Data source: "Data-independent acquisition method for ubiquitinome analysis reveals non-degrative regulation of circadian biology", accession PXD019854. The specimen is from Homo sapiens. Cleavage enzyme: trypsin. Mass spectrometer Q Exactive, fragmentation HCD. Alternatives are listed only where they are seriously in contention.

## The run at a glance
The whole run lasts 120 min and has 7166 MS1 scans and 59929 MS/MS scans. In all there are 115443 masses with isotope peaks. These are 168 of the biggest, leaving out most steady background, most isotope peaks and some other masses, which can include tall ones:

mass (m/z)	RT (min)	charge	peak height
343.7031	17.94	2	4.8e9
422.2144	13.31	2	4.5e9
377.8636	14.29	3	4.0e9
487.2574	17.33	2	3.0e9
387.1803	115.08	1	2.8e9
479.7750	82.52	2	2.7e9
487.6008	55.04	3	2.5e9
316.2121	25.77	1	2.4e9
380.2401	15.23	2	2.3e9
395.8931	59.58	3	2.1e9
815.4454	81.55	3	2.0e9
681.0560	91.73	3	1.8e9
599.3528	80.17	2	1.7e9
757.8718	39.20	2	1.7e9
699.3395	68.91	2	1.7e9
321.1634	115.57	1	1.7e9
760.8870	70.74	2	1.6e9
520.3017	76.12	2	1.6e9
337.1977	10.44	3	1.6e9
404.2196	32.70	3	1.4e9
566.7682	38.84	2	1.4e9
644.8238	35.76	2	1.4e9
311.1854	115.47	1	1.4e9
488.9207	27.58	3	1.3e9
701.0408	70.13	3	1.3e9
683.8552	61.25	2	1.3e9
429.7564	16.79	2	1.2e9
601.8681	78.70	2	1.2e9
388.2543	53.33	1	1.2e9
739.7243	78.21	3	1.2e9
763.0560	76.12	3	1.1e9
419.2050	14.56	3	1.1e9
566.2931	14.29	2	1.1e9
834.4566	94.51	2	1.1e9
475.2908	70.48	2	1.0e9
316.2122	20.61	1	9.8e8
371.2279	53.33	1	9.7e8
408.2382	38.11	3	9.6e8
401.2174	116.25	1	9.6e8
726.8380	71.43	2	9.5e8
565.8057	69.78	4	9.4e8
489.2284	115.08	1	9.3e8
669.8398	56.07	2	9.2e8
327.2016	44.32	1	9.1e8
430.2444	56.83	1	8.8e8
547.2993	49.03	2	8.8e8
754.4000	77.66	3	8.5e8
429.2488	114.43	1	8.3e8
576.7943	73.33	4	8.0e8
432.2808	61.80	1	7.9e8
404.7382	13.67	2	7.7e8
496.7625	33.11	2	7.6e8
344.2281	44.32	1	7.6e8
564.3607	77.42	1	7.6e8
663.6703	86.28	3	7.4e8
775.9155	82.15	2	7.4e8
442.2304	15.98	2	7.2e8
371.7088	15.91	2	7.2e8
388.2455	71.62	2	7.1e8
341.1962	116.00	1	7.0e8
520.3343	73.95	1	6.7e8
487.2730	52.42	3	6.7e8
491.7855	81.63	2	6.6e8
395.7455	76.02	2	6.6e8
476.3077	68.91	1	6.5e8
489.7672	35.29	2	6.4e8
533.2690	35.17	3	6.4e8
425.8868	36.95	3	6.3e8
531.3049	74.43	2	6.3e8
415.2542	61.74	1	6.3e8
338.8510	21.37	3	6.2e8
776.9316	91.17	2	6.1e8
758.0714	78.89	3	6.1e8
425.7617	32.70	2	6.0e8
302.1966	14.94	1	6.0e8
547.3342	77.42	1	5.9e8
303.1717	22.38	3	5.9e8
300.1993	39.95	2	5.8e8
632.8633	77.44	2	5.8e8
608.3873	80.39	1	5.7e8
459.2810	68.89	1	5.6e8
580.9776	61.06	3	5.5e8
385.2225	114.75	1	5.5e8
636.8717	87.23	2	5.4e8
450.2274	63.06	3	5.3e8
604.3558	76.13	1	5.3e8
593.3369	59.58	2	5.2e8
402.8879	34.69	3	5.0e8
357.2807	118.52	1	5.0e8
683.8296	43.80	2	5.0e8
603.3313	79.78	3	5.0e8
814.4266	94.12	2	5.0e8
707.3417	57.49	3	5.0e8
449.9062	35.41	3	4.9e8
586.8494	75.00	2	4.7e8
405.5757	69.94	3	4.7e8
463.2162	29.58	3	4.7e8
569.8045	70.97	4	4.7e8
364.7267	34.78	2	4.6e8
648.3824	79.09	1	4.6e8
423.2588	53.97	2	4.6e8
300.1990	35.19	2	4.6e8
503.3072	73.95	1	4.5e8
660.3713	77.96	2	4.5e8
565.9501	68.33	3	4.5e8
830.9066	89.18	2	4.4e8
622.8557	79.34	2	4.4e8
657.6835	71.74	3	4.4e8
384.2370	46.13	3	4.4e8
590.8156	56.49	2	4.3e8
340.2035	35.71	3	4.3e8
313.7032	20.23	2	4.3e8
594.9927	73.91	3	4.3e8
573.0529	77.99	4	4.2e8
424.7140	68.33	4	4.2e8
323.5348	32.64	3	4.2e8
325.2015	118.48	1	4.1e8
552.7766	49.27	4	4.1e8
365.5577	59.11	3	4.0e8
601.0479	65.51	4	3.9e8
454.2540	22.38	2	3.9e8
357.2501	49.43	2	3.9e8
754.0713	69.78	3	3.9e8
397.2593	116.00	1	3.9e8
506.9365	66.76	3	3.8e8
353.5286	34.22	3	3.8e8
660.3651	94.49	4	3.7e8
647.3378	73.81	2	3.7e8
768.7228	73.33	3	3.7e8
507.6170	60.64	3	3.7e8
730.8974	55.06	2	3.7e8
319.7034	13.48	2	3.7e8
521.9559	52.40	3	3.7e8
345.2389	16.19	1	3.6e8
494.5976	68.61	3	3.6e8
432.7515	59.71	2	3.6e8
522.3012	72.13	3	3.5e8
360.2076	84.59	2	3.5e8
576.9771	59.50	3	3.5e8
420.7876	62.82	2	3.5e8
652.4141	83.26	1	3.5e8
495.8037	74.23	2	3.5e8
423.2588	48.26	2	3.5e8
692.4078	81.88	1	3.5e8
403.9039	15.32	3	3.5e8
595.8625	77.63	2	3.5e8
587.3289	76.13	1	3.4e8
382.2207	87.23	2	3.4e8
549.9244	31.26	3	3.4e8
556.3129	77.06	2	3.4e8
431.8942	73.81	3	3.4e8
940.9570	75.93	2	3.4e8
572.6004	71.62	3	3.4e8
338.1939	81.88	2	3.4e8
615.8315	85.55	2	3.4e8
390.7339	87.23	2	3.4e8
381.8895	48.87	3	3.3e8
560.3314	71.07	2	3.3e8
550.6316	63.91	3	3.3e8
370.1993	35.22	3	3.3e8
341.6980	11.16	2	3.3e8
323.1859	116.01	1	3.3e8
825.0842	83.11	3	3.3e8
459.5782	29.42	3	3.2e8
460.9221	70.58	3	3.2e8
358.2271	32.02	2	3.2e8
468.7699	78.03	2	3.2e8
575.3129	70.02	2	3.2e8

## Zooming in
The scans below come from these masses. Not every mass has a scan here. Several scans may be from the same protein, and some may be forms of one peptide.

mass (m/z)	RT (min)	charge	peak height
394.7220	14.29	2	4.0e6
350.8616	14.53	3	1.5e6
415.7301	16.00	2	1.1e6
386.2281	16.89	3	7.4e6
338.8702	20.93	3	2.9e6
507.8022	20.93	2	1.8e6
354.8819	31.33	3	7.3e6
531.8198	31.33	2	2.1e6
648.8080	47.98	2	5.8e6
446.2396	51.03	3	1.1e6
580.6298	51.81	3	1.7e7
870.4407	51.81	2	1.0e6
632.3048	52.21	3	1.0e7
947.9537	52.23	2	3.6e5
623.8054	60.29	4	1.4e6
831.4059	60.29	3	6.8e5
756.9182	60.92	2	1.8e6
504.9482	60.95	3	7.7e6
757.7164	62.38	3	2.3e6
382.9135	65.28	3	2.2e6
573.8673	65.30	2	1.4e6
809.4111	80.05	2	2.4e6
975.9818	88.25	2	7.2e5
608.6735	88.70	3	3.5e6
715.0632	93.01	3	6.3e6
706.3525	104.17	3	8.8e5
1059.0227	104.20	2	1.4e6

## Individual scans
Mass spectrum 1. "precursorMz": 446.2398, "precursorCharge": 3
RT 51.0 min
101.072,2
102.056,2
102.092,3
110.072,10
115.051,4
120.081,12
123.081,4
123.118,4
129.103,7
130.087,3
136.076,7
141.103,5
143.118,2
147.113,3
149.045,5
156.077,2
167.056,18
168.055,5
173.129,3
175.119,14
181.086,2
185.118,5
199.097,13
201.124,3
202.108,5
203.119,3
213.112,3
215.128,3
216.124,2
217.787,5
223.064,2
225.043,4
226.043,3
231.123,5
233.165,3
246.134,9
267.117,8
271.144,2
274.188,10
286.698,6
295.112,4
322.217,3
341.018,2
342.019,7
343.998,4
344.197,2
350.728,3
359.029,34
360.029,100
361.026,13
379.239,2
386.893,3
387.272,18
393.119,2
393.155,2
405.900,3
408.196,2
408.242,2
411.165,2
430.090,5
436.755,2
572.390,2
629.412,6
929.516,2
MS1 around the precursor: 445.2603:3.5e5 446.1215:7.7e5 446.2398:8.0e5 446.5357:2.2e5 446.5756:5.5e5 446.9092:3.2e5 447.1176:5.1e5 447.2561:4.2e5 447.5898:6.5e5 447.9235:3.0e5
Assignment: M(ox)FIGDGAK(gg)LVR, firm
Interpreted peaks: 120.08 is imm(F); 175.12 is y1; 267.12 is a2; 274.19 is y2; 295.11 is b2; 344.20 is b3-CH4SO; 350.73 is y5 2+; 379.24 is y6 2+; 387.27 is y3; 408.20 is b3; 436.76 is y7 2+; 629.41 is y4; 929.52 is y8

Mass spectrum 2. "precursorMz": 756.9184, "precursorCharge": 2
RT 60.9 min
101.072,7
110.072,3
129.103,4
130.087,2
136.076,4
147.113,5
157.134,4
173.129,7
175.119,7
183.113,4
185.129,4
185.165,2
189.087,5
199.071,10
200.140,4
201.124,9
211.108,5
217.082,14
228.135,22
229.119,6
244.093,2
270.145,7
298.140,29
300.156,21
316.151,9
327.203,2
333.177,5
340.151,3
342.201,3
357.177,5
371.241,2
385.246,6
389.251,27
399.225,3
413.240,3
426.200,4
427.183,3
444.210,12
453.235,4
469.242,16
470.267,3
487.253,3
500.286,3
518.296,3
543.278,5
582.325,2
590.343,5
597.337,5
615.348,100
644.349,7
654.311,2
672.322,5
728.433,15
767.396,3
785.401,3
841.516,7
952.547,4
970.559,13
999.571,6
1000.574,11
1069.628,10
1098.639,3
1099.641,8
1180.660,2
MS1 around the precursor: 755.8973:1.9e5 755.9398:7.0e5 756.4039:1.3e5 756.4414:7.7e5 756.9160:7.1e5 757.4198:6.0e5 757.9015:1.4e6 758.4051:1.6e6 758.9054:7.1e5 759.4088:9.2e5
Assignment: DTVQVELIPEK(gg)K, firm
Interpreted peaks: 101.07 is imm(Q); 129.10 is y1-H2O; 130.09 is y1-NH3; 147.11 is y1; 173.13 is int(TV-CO); 183.11 is int(TV-H2O); 189.09 is a2; 199.07 is b2-H2O; 200.14 is int(VQ-CO); 201.12 is int(TV); 211.11 is int(VE-H2O); 217.08 is b2; 228.14 is int(VQ); 229.12 is int(VE); 298.14 is b3-H2O; 316.15 is b3; 327.20 is int(VQV); 342.20 is int(VEL); 357.18 is int(QVE); 371.24 is y2-H2O; 389.25 is y2; 426.20 is b4-H2O; 427.18 is b4-NH3; 444.21 is b4; 469.24 is int(PEK(gg)); 500.29 is y3-H2O; 518.30 is y3; 543.28 is b5; 582.33 is int(IPEK(gg)); 590.34 is y9-H2O 2+; 597.34 is y4-H2O; 615.35 is y4; 654.31 is b6-H2O; 672.32 is b6; 728.43 is y5; 767.40 is b7-H2O; 785.40 is b7; 841.52 is y6; 952.55 is y7-H2O; 970.56 is y7; 1069.63 is y8; 1180.66 is y9-NH3

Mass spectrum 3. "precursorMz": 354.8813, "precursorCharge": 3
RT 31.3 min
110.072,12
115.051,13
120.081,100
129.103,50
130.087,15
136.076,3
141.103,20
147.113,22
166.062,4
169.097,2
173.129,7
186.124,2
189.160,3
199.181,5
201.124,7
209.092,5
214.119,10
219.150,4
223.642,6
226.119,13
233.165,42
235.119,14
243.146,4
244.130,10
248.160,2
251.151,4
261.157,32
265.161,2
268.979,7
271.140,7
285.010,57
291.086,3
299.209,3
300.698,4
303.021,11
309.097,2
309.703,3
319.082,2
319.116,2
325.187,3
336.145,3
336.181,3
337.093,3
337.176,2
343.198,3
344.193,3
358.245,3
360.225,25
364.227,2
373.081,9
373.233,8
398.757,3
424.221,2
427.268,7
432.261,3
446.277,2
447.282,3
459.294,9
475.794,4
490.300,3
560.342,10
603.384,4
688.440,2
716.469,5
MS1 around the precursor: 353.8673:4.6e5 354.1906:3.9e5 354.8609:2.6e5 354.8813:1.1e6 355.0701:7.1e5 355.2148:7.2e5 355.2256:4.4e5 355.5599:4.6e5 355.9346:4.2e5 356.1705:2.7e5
Assignment: FLK(gg)TVVNK, firm
Interpreted peaks: 120.08 is imm(F); 129.10 is y1-H2O; 130.09 is y1-NH3; 147.11 is y1; 173.13 is int(TV-CO); 186.12 is int(VN-CO); 201.12 is int(TV); 214.12 is int(VN); 233.17 is a2; 243.15 is y2-H2O; 244.13 is y2-NH3; 343.20 is y3-NH3; 344.19 is int(K(gg)T); 360.23 is y3; 459.29 is y4; 560.34 is y5

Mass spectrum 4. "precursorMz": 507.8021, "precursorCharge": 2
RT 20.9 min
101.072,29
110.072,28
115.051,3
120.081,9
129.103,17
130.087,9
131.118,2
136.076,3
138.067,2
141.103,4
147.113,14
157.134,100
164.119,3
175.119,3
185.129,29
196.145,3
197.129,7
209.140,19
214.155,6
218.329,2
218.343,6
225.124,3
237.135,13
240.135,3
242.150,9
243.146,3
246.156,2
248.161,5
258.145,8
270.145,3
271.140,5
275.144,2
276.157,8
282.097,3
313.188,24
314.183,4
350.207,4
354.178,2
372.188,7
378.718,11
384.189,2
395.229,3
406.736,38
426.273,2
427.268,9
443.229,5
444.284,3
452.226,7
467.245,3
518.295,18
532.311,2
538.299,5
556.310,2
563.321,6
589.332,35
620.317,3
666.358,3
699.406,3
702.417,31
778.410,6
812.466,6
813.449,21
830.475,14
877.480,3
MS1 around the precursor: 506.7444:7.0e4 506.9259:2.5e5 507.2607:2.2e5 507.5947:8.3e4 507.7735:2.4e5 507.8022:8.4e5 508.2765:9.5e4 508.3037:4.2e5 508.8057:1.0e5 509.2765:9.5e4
Assignment: AIQLAK(gg)EK, firm
Interpreted peaks: 101.07 is imm(Q); 129.10 is y1-H2O; 130.09 is y1-NH3; 147.11 is y1; 157.13 is a2; 185.13 is b2; 214.16 is int(IQ-CO); 242.15 is int(IQ); 258.15 is y2-H2O; 276.16 is y2; 313.19 is b3; 314.18 is int(AK(gg)); 354.18 is int(K(gg)E-H2O); 372.19 is int(K(gg)E); 406.74 is y6-H2O 2+; 426.27 is b4; 427.27 is int(LAK(gg)); 443.23 is int(AK(gg)E); 518.30 is y3; 556.31 is int(LAK(gg)E); 589.33 is y4; 702.42 is y5; 812.47 is y6-H2O; 813.45 is y6-NH3; 830.48 is y6

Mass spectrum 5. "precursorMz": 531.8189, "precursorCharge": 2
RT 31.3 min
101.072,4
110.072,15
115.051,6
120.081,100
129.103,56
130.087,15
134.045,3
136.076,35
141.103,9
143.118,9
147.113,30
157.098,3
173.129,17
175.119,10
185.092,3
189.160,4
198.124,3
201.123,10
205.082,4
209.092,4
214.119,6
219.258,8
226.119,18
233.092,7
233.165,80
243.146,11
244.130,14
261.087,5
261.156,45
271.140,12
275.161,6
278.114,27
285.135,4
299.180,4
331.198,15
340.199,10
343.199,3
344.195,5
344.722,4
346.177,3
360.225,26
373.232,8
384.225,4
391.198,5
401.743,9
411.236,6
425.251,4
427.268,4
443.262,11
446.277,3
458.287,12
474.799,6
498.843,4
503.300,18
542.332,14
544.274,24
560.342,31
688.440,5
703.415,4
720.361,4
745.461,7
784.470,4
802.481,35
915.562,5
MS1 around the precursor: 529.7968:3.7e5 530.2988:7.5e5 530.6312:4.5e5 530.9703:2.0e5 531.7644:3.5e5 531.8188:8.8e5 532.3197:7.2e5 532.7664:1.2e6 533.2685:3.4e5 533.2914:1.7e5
The same neutral mass as scan 3, in a different charge state and at about the same time. Recurring here: that scan's y1, y3 and y5.
Assignment: FLK(gg)TVVNK, firm
Interpreted peaks: 120.08 is imm(F); 129.10 is y1-H2O; 130.09 is y1-NH3; 147.11 is y1; 173.13 is int(TV-CO); 201.12 is int(TV); 214.12 is int(VN); 233.17 is a2; 243.15 is b2-H2O; 244.13 is y2-NH3; 261.16 is b2; 343.20 is y3-NH3; 344.20 is int(K(gg)T); 360.23 is y3; 401.74 is b6 2+; 425.25 is int(K(gg)TV-H2O); 443.26 is int(K(gg)TV); 458.29 is y7 2+; 503.30 is b3; 542.33 is y5-H2O; 560.34 is y5; 703.42 is b5; 784.47 is b6-H2O; 802.48 is b6; 915.56 is y7

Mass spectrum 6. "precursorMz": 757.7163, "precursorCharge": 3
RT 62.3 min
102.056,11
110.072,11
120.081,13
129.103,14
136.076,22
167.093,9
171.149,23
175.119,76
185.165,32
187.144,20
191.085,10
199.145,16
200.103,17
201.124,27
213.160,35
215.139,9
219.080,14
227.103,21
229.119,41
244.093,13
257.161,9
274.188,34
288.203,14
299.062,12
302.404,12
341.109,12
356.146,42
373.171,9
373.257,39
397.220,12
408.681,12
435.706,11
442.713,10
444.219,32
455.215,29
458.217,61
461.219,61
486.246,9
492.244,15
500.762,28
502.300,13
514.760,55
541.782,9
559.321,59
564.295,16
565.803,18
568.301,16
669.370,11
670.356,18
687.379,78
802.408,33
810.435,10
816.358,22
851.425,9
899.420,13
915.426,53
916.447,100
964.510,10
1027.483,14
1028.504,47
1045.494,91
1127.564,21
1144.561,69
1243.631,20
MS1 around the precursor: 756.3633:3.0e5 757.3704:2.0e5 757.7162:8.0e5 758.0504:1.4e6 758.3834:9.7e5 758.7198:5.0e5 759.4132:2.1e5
Assignment: M(ox)AK(gg)PEEVLVVENDQGEVVR, firm
Interpreted peaks: 102.06 is imm(E); 171.15 is int(VV-CO); 175.12 is y1; 185.17 is int(VL-CO); 191.09 is a2; 199.15 is int(VV); 201.12 is int(EV-CO); 213.16 is int(VL); 219.08 is b2; 227.10 is int(PE); 229.12 is int(EV); 244.09 is int(EN); 257.16 is y2-NH3; 274.19 is y2; 356.15 is int(PEE); 373.26 is y3; 397.22 is b3-CH4SO; 408.68 is b6 2+; 455.22 is int(PEEV); 458.22 is b7 2+; 461.22 is b3; 502.30 is y4; 514.76 is b8 2+; 559.32 is y5; 564.30 is b9 2+; 568.30 is int(PEEVL); 669.37 is y6-H2O; 670.36 is y6-NH3; 687.38 is y6; 802.41 is y7; 816.36 is b6; 851.43 is b7-CH4SO; 899.42 is y8-NH3; 915.43 is b7; 916.45 is y8; 964.51 is b8-CH4SO; 1027.48 is y9-H2O; 1028.50 is b8; 1045.49 is y9; 1144.56 is y10; 1243.63 is y11

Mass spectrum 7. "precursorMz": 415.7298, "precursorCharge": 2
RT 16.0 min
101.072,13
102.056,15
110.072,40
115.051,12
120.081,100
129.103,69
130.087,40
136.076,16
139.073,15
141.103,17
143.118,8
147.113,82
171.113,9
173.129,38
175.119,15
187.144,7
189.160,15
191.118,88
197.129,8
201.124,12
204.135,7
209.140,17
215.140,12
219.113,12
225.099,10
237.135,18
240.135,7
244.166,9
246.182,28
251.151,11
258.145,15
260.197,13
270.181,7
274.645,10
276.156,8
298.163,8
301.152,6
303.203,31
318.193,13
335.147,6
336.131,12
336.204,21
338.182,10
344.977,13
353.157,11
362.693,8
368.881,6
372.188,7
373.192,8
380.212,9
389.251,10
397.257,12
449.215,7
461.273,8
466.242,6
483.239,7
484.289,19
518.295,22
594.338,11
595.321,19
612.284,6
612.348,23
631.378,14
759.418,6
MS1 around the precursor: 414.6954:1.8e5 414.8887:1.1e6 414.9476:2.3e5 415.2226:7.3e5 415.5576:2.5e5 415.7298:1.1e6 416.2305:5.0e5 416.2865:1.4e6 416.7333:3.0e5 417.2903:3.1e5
Assignment: AFQSHLK, good
Interpreted peaks: 101.07 is imm(Q); 110.07 is imm(H); 120.08 is imm(F); 129.10 is y1-H2O; 130.09 is y1-NH3; 147.11 is y1; 191.12 is a2; 219.11 is b2; 225.10 is int(SH); 251.15 is int(HL); 260.20 is y2; 298.16 is y5-NH3 2+; 335.15 is int(QSH-H2O); 338.18 is int(SHL); 353.16 is int(QSH); 380.21 is y6 2+; 397.26 is y3; 466.24 is int(QSHL); 484.29 is y4; 594.34 is y5-H2O; 595.32 is y5-NH3; 612.35 is y5; 759.42 is y6

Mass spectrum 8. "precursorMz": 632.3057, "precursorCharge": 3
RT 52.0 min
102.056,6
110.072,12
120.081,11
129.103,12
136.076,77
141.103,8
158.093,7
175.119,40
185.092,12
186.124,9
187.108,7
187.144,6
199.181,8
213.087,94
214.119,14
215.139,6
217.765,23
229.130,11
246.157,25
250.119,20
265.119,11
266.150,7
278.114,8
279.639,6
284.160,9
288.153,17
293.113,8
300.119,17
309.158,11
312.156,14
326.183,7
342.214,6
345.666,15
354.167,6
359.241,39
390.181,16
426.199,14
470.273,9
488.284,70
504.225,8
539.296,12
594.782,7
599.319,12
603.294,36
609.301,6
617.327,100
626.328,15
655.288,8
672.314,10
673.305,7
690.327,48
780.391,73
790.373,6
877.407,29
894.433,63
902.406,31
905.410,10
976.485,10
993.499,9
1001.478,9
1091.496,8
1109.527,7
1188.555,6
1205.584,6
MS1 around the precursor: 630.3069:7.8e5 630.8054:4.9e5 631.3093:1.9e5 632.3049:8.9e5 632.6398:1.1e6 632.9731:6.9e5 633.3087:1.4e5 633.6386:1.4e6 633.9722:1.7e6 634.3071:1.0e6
Assignment: K(gg)M(ox)NVSPDVNYEELAR, firm
Interpreted peaks: 102.06 is imm(E); 136.08 is imm(Y); 158.09 is y1-NH3; 175.12 is y1; 185.09 is int(SP); 186.12 is int(NV-CO); 187.11 is int(VS); 213.09 is int(PD); 214.12 is int(NV); 229.13 is y2-NH3; 246.16 is y2; 250.12 is int(NY-CO); 265.12 is int(YE-CO); 266.15 is int(VSP-H2O); 278.11 is int(NY); 284.16 is int(VSP); 293.11 is int(YE); 300.12 is int(SPD); 312.16 is int(PDV); 326.18 is b2-CH4SO; 342.21 is y3-NH3; 345.67 is b5 2+; 359.24 is y3; 390.18 is b2; 426.20 is int(PDVN); 470.27 is y4-H2O; 488.28 is y4; 504.23 is b3; 539.30 is b4-CH4SO; 594.78 is y10-NH3 2+; 599.32 is y5-H2O; 603.29 is b4; 617.33 is y5; 626.33 is b5-CH4SO; 672.31 is b5-H2O; 673.31 is b5-NH3; 690.33 is b5; 780.39 is y6; 877.41 is y7-NH3; 894.43 is y7; 902.41 is b7; 976.49 is y8-NH3; 993.50 is y8; 1001.48 is b8; 1091.50 is y9-NH3; 1188.56 is y10-NH3; 1205.58 is y10

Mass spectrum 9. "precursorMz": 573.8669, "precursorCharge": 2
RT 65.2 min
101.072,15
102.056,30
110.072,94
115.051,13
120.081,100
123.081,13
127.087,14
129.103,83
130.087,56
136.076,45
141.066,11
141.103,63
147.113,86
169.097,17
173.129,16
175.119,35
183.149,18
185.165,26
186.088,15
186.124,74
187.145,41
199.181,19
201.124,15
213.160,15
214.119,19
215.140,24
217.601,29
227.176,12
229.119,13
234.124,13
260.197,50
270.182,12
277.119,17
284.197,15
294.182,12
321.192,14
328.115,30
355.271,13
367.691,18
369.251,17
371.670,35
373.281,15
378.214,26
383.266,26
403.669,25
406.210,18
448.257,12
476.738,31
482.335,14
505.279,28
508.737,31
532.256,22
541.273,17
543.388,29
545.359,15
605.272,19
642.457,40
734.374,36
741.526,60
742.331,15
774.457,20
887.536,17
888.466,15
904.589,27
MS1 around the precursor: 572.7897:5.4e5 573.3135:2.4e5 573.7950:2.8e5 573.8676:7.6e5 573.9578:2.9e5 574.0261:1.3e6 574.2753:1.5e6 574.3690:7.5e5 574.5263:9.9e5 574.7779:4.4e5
Assignment: K(gg)YVVGLIIK, firm
Interpreted peaks: 129.10 is y1-H2O; 130.09 is y1-NH3; 136.08 is imm(Y); 147.11 is y1; 260.20 is y2; 270.18 is int(VGL); 284.20 is int(GLI); 355.27 is y3-H2O; 369.25 is int(VVGL); 373.28 is y3; 378.21 is a2; 383.27 is int(VGLI); 406.21 is b2; 505.28 is b3; 543.39 is y5; 642.46 is y6; 741.53 is y7; 774.46 is b6; 887.54 is b7; 904.59 is y8

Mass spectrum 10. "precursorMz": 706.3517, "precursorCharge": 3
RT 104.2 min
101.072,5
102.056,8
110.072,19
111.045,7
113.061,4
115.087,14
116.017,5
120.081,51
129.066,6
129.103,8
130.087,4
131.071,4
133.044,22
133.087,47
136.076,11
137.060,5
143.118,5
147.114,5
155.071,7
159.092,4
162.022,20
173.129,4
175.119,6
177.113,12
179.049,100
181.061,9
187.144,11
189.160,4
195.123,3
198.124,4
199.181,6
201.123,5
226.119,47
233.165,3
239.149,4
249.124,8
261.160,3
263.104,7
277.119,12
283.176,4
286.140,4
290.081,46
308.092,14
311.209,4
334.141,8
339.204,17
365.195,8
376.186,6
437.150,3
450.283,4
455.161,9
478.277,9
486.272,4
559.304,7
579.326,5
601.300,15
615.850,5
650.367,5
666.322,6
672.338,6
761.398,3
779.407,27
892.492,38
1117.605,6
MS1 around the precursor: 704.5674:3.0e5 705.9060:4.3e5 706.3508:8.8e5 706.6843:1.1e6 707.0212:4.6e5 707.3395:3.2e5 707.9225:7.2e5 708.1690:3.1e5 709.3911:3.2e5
Assignment: LGGHITAEIPQIFDAVFEC(cam), firm
Interpreted peaks: 101.07 is imm(Q); 102.06 is imm(E); 110.07 is imm(H); 120.08 is imm(F); 133.04 is imm(C(cam)); 143.12 is a2; 179.05 is y1; 198.12 is int(PQ-CO); 226.12 is int(PQ); 233.17 is int(IF-CO); 249.12 is int(FE-CO); 261.16 is int(IF); 263.10 is int(FD); 277.12 is int(FE); 286.14 is int(DAV); 290.08 is y2-H2O; 308.09 is y2; 334.14 is int(FDA); 339.20 is int(IPQ); 365.20 is b4; 376.19 is int(IFD); 437.15 is y3-H2O; 450.28 is a5; 455.16 is y3; 478.28 is b5; 486.27 is b10-H2O 2+; 559.30 is b11 2+; 579.33 is b6; 601.30 is int(PQIFD); 615.85 is b12 2+; 650.37 is b7; 672.34 is int(PQIFDA); 761.40 is b8-H2O; 779.41 is b8; 892.49 is b9; 1117.61 is b11

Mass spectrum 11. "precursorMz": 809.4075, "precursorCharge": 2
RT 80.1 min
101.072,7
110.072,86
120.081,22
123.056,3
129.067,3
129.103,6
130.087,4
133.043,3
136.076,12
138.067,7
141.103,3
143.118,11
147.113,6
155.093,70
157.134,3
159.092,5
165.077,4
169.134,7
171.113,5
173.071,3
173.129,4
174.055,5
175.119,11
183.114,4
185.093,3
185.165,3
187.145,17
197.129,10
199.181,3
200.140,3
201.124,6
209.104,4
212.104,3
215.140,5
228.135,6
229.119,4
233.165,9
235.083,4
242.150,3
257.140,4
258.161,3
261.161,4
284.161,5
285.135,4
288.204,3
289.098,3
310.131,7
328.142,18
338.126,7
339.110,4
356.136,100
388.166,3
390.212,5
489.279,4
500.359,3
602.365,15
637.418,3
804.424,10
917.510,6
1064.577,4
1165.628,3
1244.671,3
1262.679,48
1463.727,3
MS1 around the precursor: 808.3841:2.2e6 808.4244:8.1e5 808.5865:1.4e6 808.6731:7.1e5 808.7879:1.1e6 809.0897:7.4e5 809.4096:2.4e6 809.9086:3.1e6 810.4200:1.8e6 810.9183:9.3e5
Assignment: HW(diox)PTFISDIVGASR, good
Interpreted peaks: 101.07 is int(GA-CO); 110.07 is imm(H); 120.08 is imm(F); 129.07 is int(GA); 159.09 is imm(W); 173.13 is int(IS-CO); 175.12 is y1; 183.11 is int(IS-H2O); 201.12 is int(IS); 228.14 is int(VGA); 229.12 is int(DI); 233.17 is int(FI-CO); 261.16 is int(FI); 328.14 is a2; 338.13 is b2-H2O; 356.14 is b2; 390.21 is y4; 489.28 is y5; 602.37 is y6; 804.42 is y8; 917.51 is y9; 1064.58 is y10; 1165.63 is y11; 1244.67 is y12-H2O; 1262.68 is y12; 1463.73 is y13-NH3

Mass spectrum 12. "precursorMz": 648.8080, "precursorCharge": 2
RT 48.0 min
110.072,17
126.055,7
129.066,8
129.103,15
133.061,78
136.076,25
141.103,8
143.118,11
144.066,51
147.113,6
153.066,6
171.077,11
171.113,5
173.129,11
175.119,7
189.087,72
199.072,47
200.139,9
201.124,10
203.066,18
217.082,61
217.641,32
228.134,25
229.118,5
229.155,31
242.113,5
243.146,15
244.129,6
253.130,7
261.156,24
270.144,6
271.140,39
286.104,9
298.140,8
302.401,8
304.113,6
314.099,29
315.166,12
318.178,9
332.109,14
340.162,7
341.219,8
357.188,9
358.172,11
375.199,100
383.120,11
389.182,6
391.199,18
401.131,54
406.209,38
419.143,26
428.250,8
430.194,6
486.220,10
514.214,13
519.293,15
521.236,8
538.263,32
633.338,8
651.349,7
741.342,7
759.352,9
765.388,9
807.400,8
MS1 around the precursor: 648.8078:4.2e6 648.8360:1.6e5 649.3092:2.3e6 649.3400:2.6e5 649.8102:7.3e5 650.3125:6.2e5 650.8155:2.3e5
Assignment: DTDSINLYK(gg)N, firm
Interpreted peaks: 133.06 is y1; 136.08 is imm(Y); 173.13 is int(SI-CO); 189.09 is a2; 199.07 is b2-H2O; 200.14 is int(IN-CO); 201.12 is int(SI); 203.07 is int(DS); 217.08 is b2; 228.13 is int(IN); 304.11 is a3; 314.10 is b3-H2O; 315.17 is int(SIN); 332.11 is b3; 341.22 is int(INL); 357.19 is y2-H2O; 358.17 is y2-NH3; 375.20 is y2; 391.20 is int(NLY); 401.13 is b4-H2O; 406.21 is int(YK(gg)); 419.14 is b4; 428.25 is int(SINL); 430.19 is int(DSIN); 514.21 is b5-H2O; 519.29 is int(LYK(gg)); 521.24 is y3-NH3; 538.26 is y3; 633.34 is y4-H2O; 651.35 is y4; 741.34 is b7-H2O; 759.35 is b7; 765.39 is y5

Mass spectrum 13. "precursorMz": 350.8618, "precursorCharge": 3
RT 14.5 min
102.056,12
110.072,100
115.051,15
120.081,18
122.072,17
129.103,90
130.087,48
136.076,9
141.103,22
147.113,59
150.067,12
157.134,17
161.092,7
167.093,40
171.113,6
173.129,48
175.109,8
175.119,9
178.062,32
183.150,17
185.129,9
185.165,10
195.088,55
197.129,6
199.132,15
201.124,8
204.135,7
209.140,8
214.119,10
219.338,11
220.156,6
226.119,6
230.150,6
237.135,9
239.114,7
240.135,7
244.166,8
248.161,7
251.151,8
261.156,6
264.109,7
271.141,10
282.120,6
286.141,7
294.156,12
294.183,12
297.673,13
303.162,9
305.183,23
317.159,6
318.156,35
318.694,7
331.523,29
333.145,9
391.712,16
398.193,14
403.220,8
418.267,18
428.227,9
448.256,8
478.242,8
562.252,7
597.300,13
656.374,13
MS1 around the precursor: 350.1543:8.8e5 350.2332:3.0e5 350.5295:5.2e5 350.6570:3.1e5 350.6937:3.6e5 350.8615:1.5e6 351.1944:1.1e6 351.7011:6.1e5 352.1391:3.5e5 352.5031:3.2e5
Assignment: GHSITHLGTK, firm
Interpreted peaks: 110.07 is imm(H); 129.10 is y1-H2O; 130.09 is y1-NH3; 147.11 is y1; 167.09 is a2; 195.09 is b2; 201.12 is y4-NH3 2+; 230.15 is y2-H2O; 248.16 is y2; 264.11 is b3-H2O; 282.12 is b3; 305.18 is y3; 317.16 is b6 2+; 418.27 is y4; 478.24 is b5-H2O; 656.37 is y6

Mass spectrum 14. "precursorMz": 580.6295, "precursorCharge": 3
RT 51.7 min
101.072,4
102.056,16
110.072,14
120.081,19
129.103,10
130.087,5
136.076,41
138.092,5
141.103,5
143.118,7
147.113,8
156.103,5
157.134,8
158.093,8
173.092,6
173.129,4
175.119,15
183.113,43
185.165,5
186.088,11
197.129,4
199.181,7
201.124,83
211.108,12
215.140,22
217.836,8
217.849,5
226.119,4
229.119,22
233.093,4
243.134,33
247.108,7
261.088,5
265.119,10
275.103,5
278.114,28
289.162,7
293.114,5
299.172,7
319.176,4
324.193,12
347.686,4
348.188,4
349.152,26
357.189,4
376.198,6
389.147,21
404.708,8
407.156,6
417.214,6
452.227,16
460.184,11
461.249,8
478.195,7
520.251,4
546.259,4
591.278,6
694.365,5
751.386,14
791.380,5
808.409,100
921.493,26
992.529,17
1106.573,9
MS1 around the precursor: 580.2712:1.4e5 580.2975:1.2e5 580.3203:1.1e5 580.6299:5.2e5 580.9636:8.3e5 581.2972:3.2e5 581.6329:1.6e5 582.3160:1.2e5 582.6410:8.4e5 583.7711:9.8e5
Assignment: EVLEYNAIGGK(gg)YNR, firm
Interpreted peaks: 102.06 is a1; 136.08 is imm(Y); 158.09 is y1-NH3; 175.12 is y1; 186.09 is int(NA); 201.12 is a2; 211.11 is b2-H2O; 215.14 is int(LE-CO); 229.12 is b2; 243.13 is int(LE); 265.12 is int(EY-CO); 275.10 is int(EY-H2O); 278.11 is int(YN); 289.16 is y2; 293.11 is int(EY); 299.17 is int(NAI); 324.19 is b3-H2O; 347.69 is y4 2+; 349.15 is int(YNA); 357.19 is int(GGK(gg)); 376.20 is y5 2+; 389.15 is int(EYN-H2O); 404.71 is y6 2+; 407.16 is int(EYN); 452.23 is y3; 461.25 is y7 2+; 478.20 is int(EYNA); 520.25 is int(K(gg)YN); 694.37 is y4; 751.39 is y5; 791.38 is y6-NH3; 808.41 is y6; 921.49 is y7; 992.53 is y8; 1106.57 is y9

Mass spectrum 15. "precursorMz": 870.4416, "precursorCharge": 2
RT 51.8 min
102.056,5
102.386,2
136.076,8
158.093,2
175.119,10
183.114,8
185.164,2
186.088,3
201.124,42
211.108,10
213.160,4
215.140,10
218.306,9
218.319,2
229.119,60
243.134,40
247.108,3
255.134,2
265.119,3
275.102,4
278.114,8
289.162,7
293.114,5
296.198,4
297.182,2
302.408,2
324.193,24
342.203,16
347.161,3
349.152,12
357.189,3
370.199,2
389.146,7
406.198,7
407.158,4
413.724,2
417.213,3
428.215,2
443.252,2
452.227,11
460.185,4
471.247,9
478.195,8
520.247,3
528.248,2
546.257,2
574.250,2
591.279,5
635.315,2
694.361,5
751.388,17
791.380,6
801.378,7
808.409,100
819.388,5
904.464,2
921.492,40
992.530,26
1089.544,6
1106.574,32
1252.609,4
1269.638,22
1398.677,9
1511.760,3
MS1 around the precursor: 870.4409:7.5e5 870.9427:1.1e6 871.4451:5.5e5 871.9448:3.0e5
The same neutral mass as scan 14, at another charge and at about the same time. The peaks in common include that scan's y2, y3, y4, y5, y6, y7, y8 and y9.
Assignment: EVLEYNAIGGK(gg)YNR, firm
Interpreted peaks: 102.06 is a1; 136.08 is imm(Y); 158.09 is y1-NH3; 175.12 is y1; 185.16 is int(VL-CO); 186.09 is int(NA); 201.12 is a2; 211.11 is b2-H2O; 213.16 is int(VL); 215.14 is int(LE-CO); 229.12 is b2; 243.13 is int(LE); 265.12 is int(EY-CO); 275.10 is int(EY-H2O); 278.11 is int(YN); 289.16 is y2; 293.11 is int(EY); 324.19 is b3-H2O; 342.20 is b3; 349.15 is int(YNA); 357.19 is int(GGK(gg)); 389.15 is int(EYN-H2O); 406.20 is int(LEY); 407.16 is int(EYN); 443.25 is a4; 452.23 is y3; 471.25 is b4; 478.20 is int(EYNA); 694.36 is y4; 751.39 is y5; 791.38 is y6-NH3; 801.38 is b7-H2O; 808.41 is y6; 819.39 is b7; 904.46 is y7-NH3; 921.49 is y7; 992.53 is y8; 1089.54 is y9-NH3; 1106.57 is y9; 1252.61 is y10-NH3; 1269.64 is y10; 1398.68 is y11; 1511.76 is y12

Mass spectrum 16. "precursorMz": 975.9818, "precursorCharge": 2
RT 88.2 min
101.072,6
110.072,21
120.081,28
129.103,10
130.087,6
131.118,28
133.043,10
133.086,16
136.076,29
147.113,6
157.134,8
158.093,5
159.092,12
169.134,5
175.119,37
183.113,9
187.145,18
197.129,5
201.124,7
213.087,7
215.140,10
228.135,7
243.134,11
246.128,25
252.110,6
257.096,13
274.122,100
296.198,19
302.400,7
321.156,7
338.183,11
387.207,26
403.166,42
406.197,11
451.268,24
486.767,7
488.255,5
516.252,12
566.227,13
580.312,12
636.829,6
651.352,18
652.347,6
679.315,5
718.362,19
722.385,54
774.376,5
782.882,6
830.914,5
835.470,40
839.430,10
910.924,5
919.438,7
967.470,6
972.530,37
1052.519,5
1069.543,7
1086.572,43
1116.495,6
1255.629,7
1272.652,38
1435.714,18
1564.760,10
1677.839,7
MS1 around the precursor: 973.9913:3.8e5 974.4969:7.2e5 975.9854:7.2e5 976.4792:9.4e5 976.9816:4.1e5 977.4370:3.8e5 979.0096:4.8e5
Assignment: IC(cam)LEYWNHLAAELYR, firm
Interpreted peaks: 110.07 is imm(H); 133.04 is imm(C(cam)); 136.08 is imm(Y); 158.09 is y1-NH3; 159.09 is imm(W); 175.12 is y1; 215.14 is int(LE-CO); 243.13 is int(LE); 246.13 is a2; 252.11 is int(NH); 274.12 is b2; 321.16 is y2-NH3; 338.18 is y2; 387.21 is b3; 403.17 is int(C(cam)LE); 406.20 is int(LEY); 451.27 is y3; 486.77 is y8 2+; 488.26 is a4; 516.25 is b4; 566.23 is int(C(cam)LEY); 580.31 is y4; 636.83 is y10 2+; 651.35 is y5; 679.32 is b5; 718.36 is y11 2+; 722.39 is y6; 774.38 is y12-NH3 2+; 782.88 is y12 2+; 830.91 is y13-NH3 2+; 835.47 is y7; 839.43 is y13 2+; 910.92 is y14-NH3 2+; 919.44 is y14 2+; 967.47 is parent-NH3 2+; 972.53 is y8; 1069.54 is y9-NH3; 1086.57 is y9; 1116.50 is b8; 1255.63 is y10-NH3; 1272.65 is y10; 1435.71 is y11; 1564.76 is y12; 1677.84 is y13

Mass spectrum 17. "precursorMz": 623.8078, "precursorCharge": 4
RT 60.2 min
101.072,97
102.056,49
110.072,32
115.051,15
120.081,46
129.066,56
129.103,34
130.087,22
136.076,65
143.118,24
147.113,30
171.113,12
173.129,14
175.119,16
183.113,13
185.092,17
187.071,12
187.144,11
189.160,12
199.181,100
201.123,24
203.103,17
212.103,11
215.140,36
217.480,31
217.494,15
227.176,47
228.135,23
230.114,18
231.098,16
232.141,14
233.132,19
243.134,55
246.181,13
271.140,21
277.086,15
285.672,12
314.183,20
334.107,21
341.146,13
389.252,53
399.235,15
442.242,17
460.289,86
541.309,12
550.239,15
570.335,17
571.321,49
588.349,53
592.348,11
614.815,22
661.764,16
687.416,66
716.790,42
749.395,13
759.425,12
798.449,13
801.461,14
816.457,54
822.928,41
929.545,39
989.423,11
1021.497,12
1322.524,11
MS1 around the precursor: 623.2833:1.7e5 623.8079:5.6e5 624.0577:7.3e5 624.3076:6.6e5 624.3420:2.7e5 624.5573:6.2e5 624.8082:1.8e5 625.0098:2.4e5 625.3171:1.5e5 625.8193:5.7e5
Assignment: GATELTHEDYM(ox)EGILEVQAK(gg)K, good
Interpreted peaks: 101.07 is a2; 102.06 is imm(E); 110.07 is imm(H); 129.07 is b2; 129.10 is y1-H2O; 130.09 is y1-NH3; 136.08 is imm(Y); 143.12 is int(GI-CO); 147.11 is y1; 171.11 is int(GI); 187.07 is int(EG); 187.14 is int(LT-CO); 199.18 is int(IL-CO); 203.10 is int(TE-CO); 212.10 is b3-H2O; 215.14 is int(LT); 227.18 is int(IL); 228.14 is int(VQ); 230.11 is b3; 231.10 is int(TE); 243.13 is int(EL); 277.09 is int(M(ox)E); 314.18 is int(AK(gg)); 334.11 is int(M(ox)EG); 341.15 is b4-H2O; 389.25 is y2; 442.24 is int(QAK(gg)); 460.29 is y3; 541.31 is int(VQAK(gg)); 550.24 is b10-H2O 2+; 570.34 is y4-H2O; 571.32 is y4-NH3; 588.35 is y4; 687.42 is y5; 716.79 is b13-H2O 2+; 798.45 is y6-H2O; 816.46 is y6; 929.55 is y7

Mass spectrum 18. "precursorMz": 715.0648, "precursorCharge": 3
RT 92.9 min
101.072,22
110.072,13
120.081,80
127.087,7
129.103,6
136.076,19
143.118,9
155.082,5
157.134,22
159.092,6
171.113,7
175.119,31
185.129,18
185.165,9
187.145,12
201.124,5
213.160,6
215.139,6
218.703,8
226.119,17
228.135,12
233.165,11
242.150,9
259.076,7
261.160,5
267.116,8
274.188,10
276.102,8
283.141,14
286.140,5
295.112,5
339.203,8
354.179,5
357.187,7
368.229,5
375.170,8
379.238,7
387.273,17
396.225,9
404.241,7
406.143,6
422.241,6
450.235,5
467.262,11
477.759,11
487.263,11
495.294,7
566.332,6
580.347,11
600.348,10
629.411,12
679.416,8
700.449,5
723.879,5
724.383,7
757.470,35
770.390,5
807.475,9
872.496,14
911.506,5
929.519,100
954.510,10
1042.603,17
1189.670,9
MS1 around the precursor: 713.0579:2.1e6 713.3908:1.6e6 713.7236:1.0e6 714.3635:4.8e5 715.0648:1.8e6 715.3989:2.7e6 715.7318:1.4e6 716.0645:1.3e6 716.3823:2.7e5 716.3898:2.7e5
Against scan 1, the neutral mass is about 806.48 Da heavier. Recurring here: scan 1's y1, y2, y3, y4, y6 2+ and y8.
Assignment: LAGPQLVQM(ox)FIGDGAK(gg)LVR, firm
Interpreted peaks: 101.07 is imm(Q); 120.08 is imm(F); 127.09 is int(GP-CO); 143.12 is int(IG-CO); 155.08 is int(GP); 157.13 is a2; 171.11 is int(IG); 175.12 is y1; 185.13 is b2; 185.17 is int(LV-CO); 213.16 is int(LV); 226.12 is int(PQ); 228.14 is int(VQ); 233.17 is int(FI-CO); 242.15 is b3; 261.16 is int(FI); 267.12 is int(M(ox)F-CO); 274.19 is y2; 276.10 is int(QM(ox)); 283.14 is int(GPQ); 286.14 is int(IGD); 295.11 is int(M(ox)F); 339.20 is b4; 354.18 is int(AGPQ); 375.17 is int(VQM(ox)); 379.24 is y6 2+; 387.27 is y3; 396.23 is int(GPQL); 450.24 is b5-NH3; 467.26 is b5; 566.33 is int(PQLVQ); 580.35 is b6; 629.41 is y4; 679.42 is b7; 700.45 is y5; 723.88 is y12-H2O 2+; 724.38 is y12-H2O 2+ 13C; 757.47 is y6; 807.48 is b8; 872.50 is y7; 911.51 is y8-H2O; 929.52 is y8; 954.51 is b9; 1042.60 is y9; 1189.67 is y10

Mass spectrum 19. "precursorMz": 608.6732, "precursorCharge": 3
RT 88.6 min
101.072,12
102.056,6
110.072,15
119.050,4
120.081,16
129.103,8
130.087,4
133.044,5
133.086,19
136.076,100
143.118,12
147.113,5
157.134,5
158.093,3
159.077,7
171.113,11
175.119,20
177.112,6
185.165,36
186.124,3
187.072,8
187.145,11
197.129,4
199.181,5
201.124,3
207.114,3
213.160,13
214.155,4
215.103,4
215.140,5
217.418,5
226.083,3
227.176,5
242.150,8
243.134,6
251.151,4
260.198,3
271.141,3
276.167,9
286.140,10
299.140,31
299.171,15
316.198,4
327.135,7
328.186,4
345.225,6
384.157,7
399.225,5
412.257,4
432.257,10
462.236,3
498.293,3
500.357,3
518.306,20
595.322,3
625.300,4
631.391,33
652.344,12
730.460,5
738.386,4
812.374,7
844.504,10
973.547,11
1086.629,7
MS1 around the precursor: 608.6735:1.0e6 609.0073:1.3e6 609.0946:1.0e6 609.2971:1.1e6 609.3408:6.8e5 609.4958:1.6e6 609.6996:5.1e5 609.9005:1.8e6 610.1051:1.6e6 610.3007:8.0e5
Assignment: YYGLQILENVIK(gg)TR, firm
Interpreted peaks: 101.07 is imm(Q); 102.06 is imm(E); 136.08 is imm(Y); 143.12 is int(GL-CO); 158.09 is y1-NH3; 171.11 is int(GL); 175.12 is y1; 185.17 is int(VI-CO); 199.18 is int(IL-CO); 213.16 is int(VI); 214.16 is int(LQ-CO); 215.14 is int(LE-CO); 227.18 is int(IL); 242.15 is int(LQ); 243.13 is int(LE); 276.17 is y2; 299.14 is a2; 299.17 is int(GLQ); 316.20 is y4 2+; 327.14 is b2; 384.16 is b3; 412.26 is int(GLQI); 462.24 is int(YGLQ); 518.31 is y3; 625.30 is b5; 631.39 is y4; 730.46 is y5; 738.39 is b6; 844.50 is y6; 973.55 is y7; 1086.63 is y8

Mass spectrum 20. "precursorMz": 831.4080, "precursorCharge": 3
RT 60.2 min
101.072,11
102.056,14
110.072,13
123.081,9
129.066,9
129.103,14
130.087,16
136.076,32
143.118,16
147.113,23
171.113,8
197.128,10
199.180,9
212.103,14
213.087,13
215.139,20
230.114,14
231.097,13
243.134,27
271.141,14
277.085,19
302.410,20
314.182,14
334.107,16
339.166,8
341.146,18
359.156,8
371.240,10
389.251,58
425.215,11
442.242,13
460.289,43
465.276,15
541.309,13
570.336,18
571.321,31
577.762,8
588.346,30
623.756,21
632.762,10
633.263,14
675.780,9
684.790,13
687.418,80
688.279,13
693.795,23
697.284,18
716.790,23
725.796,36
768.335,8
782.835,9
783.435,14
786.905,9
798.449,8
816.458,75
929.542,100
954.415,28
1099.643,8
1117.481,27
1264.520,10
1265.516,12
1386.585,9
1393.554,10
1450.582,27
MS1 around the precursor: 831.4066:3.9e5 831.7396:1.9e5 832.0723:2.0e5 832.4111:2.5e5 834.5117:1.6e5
Same neutral mass as scan 17, at another charge and at about the same time. Recurring here: scan 17's b3, y1, y2, y3, y4, y5, y6 and y7.
Assignment: GATELTHEDYM(ox)EGILEVQAK(gg)K, firm
Interpreted peaks: 101.07 is a2; 102.06 is imm(E); 110.07 is imm(H); 129.07 is b2; 129.10 is y1-H2O; 130.09 is y1-NH3; 136.08 is imm(Y); 143.12 is int(GI-CO); 147.11 is y1; 171.11 is int(GI); 197.13 is int(LT-H2O); 212.10 is b3-H2O; 213.09 is int(TE-H2O); 215.14 is int(LT); 230.11 is b3; 231.10 is int(TE); 243.13 is int(EL); 277.09 is int(M(ox)E); 314.18 is int(AK(gg)); 334.11 is int(M(ox)EG); 341.15 is b4-H2O; 359.16 is b4; 371.24 is y2-H2O; 389.25 is y2; 442.24 is int(QAK(gg)); 460.29 is y3; 465.28 is y7 2+; 541.31 is int(VQAK(gg)); 570.34 is y4-H2O; 571.32 is y4-NH3; 588.35 is y4; 623.76 is b11-H2O 2+; 632.76 is b11 2+; 633.26 is b11 2+ 13C; 687.42 is y5; 688.28 is b12-H2O 2+; 697.28 is b12 2+; 716.79 is b13-H2O 2+; 725.80 is b13 2+; 798.45 is y6-H2O; 816.46 is y6; 929.54 is y7; 954.42 is b9; 1099.64 is y9; 1117.48 is b10; 1264.52 is b11; 1265.52 is b11 13C; 1386.59 is b13-CH4SO; 1393.55 is b12; 1450.58 is b13

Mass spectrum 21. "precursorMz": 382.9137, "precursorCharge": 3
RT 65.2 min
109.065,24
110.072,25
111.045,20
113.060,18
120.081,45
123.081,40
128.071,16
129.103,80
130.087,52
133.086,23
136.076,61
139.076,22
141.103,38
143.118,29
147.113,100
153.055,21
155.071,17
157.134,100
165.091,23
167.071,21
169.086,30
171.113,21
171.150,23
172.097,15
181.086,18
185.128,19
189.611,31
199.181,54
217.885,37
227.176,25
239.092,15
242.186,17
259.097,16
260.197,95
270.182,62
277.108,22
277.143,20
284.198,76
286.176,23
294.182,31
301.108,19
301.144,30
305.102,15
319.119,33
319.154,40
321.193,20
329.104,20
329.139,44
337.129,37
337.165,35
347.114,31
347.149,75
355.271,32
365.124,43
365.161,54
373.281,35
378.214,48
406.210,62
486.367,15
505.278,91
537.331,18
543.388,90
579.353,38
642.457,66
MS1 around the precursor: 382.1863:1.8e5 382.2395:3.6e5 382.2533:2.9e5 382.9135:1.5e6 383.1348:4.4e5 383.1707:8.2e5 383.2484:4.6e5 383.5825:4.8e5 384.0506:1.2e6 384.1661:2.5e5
The same neutral mass as scan 9, at another charge and at about the same time. The peaks in common include scan 9's b2, b3, y1, y2, y3, y5 and y6.
Assignment: K(gg)YVVGLIIK, firm
Interpreted peaks: 129.10 is y1-H2O; 130.09 is y1-NH3; 136.08 is imm(Y); 147.11 is y1; 242.19 is y2-H2O; 260.20 is y2; 270.18 is int(VGL); 284.20 is int(GLI); 355.27 is y3-H2O; 373.28 is y3; 378.21 is a2; 406.21 is b2; 486.37 is y4; 505.28 is b3; 543.39 is y5; 642.46 is y6

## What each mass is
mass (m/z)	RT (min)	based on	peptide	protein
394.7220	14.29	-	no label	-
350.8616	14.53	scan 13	GHSITHLGTK	ZXDC (or a close relative)
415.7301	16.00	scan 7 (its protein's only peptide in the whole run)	AFQSHLK	SYNJ1 (rests on one peptide)
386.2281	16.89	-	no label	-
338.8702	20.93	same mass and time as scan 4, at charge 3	AIQLAK(gg)EK	ZXDC
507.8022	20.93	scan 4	AIQLAK(gg)EK	ZXDC
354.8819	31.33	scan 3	FLK(gg)TVVNK	XPO1
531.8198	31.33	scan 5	FLK(gg)TVVNK	XPO1
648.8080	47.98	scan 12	DTDSINLYK(gg)N	XPO1
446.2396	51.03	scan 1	M(ox)FIGDGAK(gg)LVR	PSMC3
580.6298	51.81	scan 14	EVLEYNAIGGK(gg)YNR	FDPS
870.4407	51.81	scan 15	EVLEYNAIGGK(gg)YNR	FDPS
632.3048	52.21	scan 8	K(gg)M(ox)NVSPDVNYEELAR	PSMC3
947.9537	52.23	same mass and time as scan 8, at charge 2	K(gg)M(ox)NVSPDVNYEELAR	PSMC3
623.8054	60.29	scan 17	GATELTHEDYM(ox)EGILEVQAK(gg)K	PSMC3
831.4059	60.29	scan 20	GATELTHEDYM(ox)EGILEVQAK(gg)K	PSMC3
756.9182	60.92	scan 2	DTVQVELIPEK(gg)K	SNX8
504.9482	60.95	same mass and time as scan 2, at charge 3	DTVQVELIPEK(gg)K	SNX8
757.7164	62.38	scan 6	M(ox)AK(gg)PEEVLVVENDQGEVVR	XPO1
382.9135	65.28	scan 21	K(gg)YVVGLIIK	XPO1
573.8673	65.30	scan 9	K(gg)YVVGLIIK	XPO1
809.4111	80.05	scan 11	HW(diox)PTFISDIVGASR	XPO1
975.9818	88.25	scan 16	IC(cam)LEYWNHLAAELYR	XPO1
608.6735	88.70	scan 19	YYGLQILENVIK(gg)TR	XPO1
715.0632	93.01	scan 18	LAGPQLVQM(ox)FIGDGAK(gg)LVR	PSMC3
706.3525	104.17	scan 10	LGGHITAEIPQIFDAVFEC(cam)	XPO1
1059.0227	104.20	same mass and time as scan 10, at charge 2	LGGHITAEIPQIFDAVFEC(cam)	XPO1

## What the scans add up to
- Scans 1, 8, 17, 18 and 20: 4 peptides of 26S proteasome regulatory subunit 6A (PSMC3, P17980). These scans cover residues 251-269, 372-386 and 411-431 of its 439 residues.
- Scans 3, 5, 6, 9, 10, 11, 12, 16, 19 and 21: 8 peptides of Exportin-1 (XPO1, O14980). These scans cover residues 77-90, 104-112, 145-158, 368-382, 424-442, 447-456, 561-568 and 811-829 of its 1071 residues.
- Scans 4 and 13: 2 peptides of Zinc finger protein ZXDC (ZXDC, Q2QGD7). These scans cover residues 407-416 and 721-728 of its 858 residues. 1 of the peptides could also come from a close relative.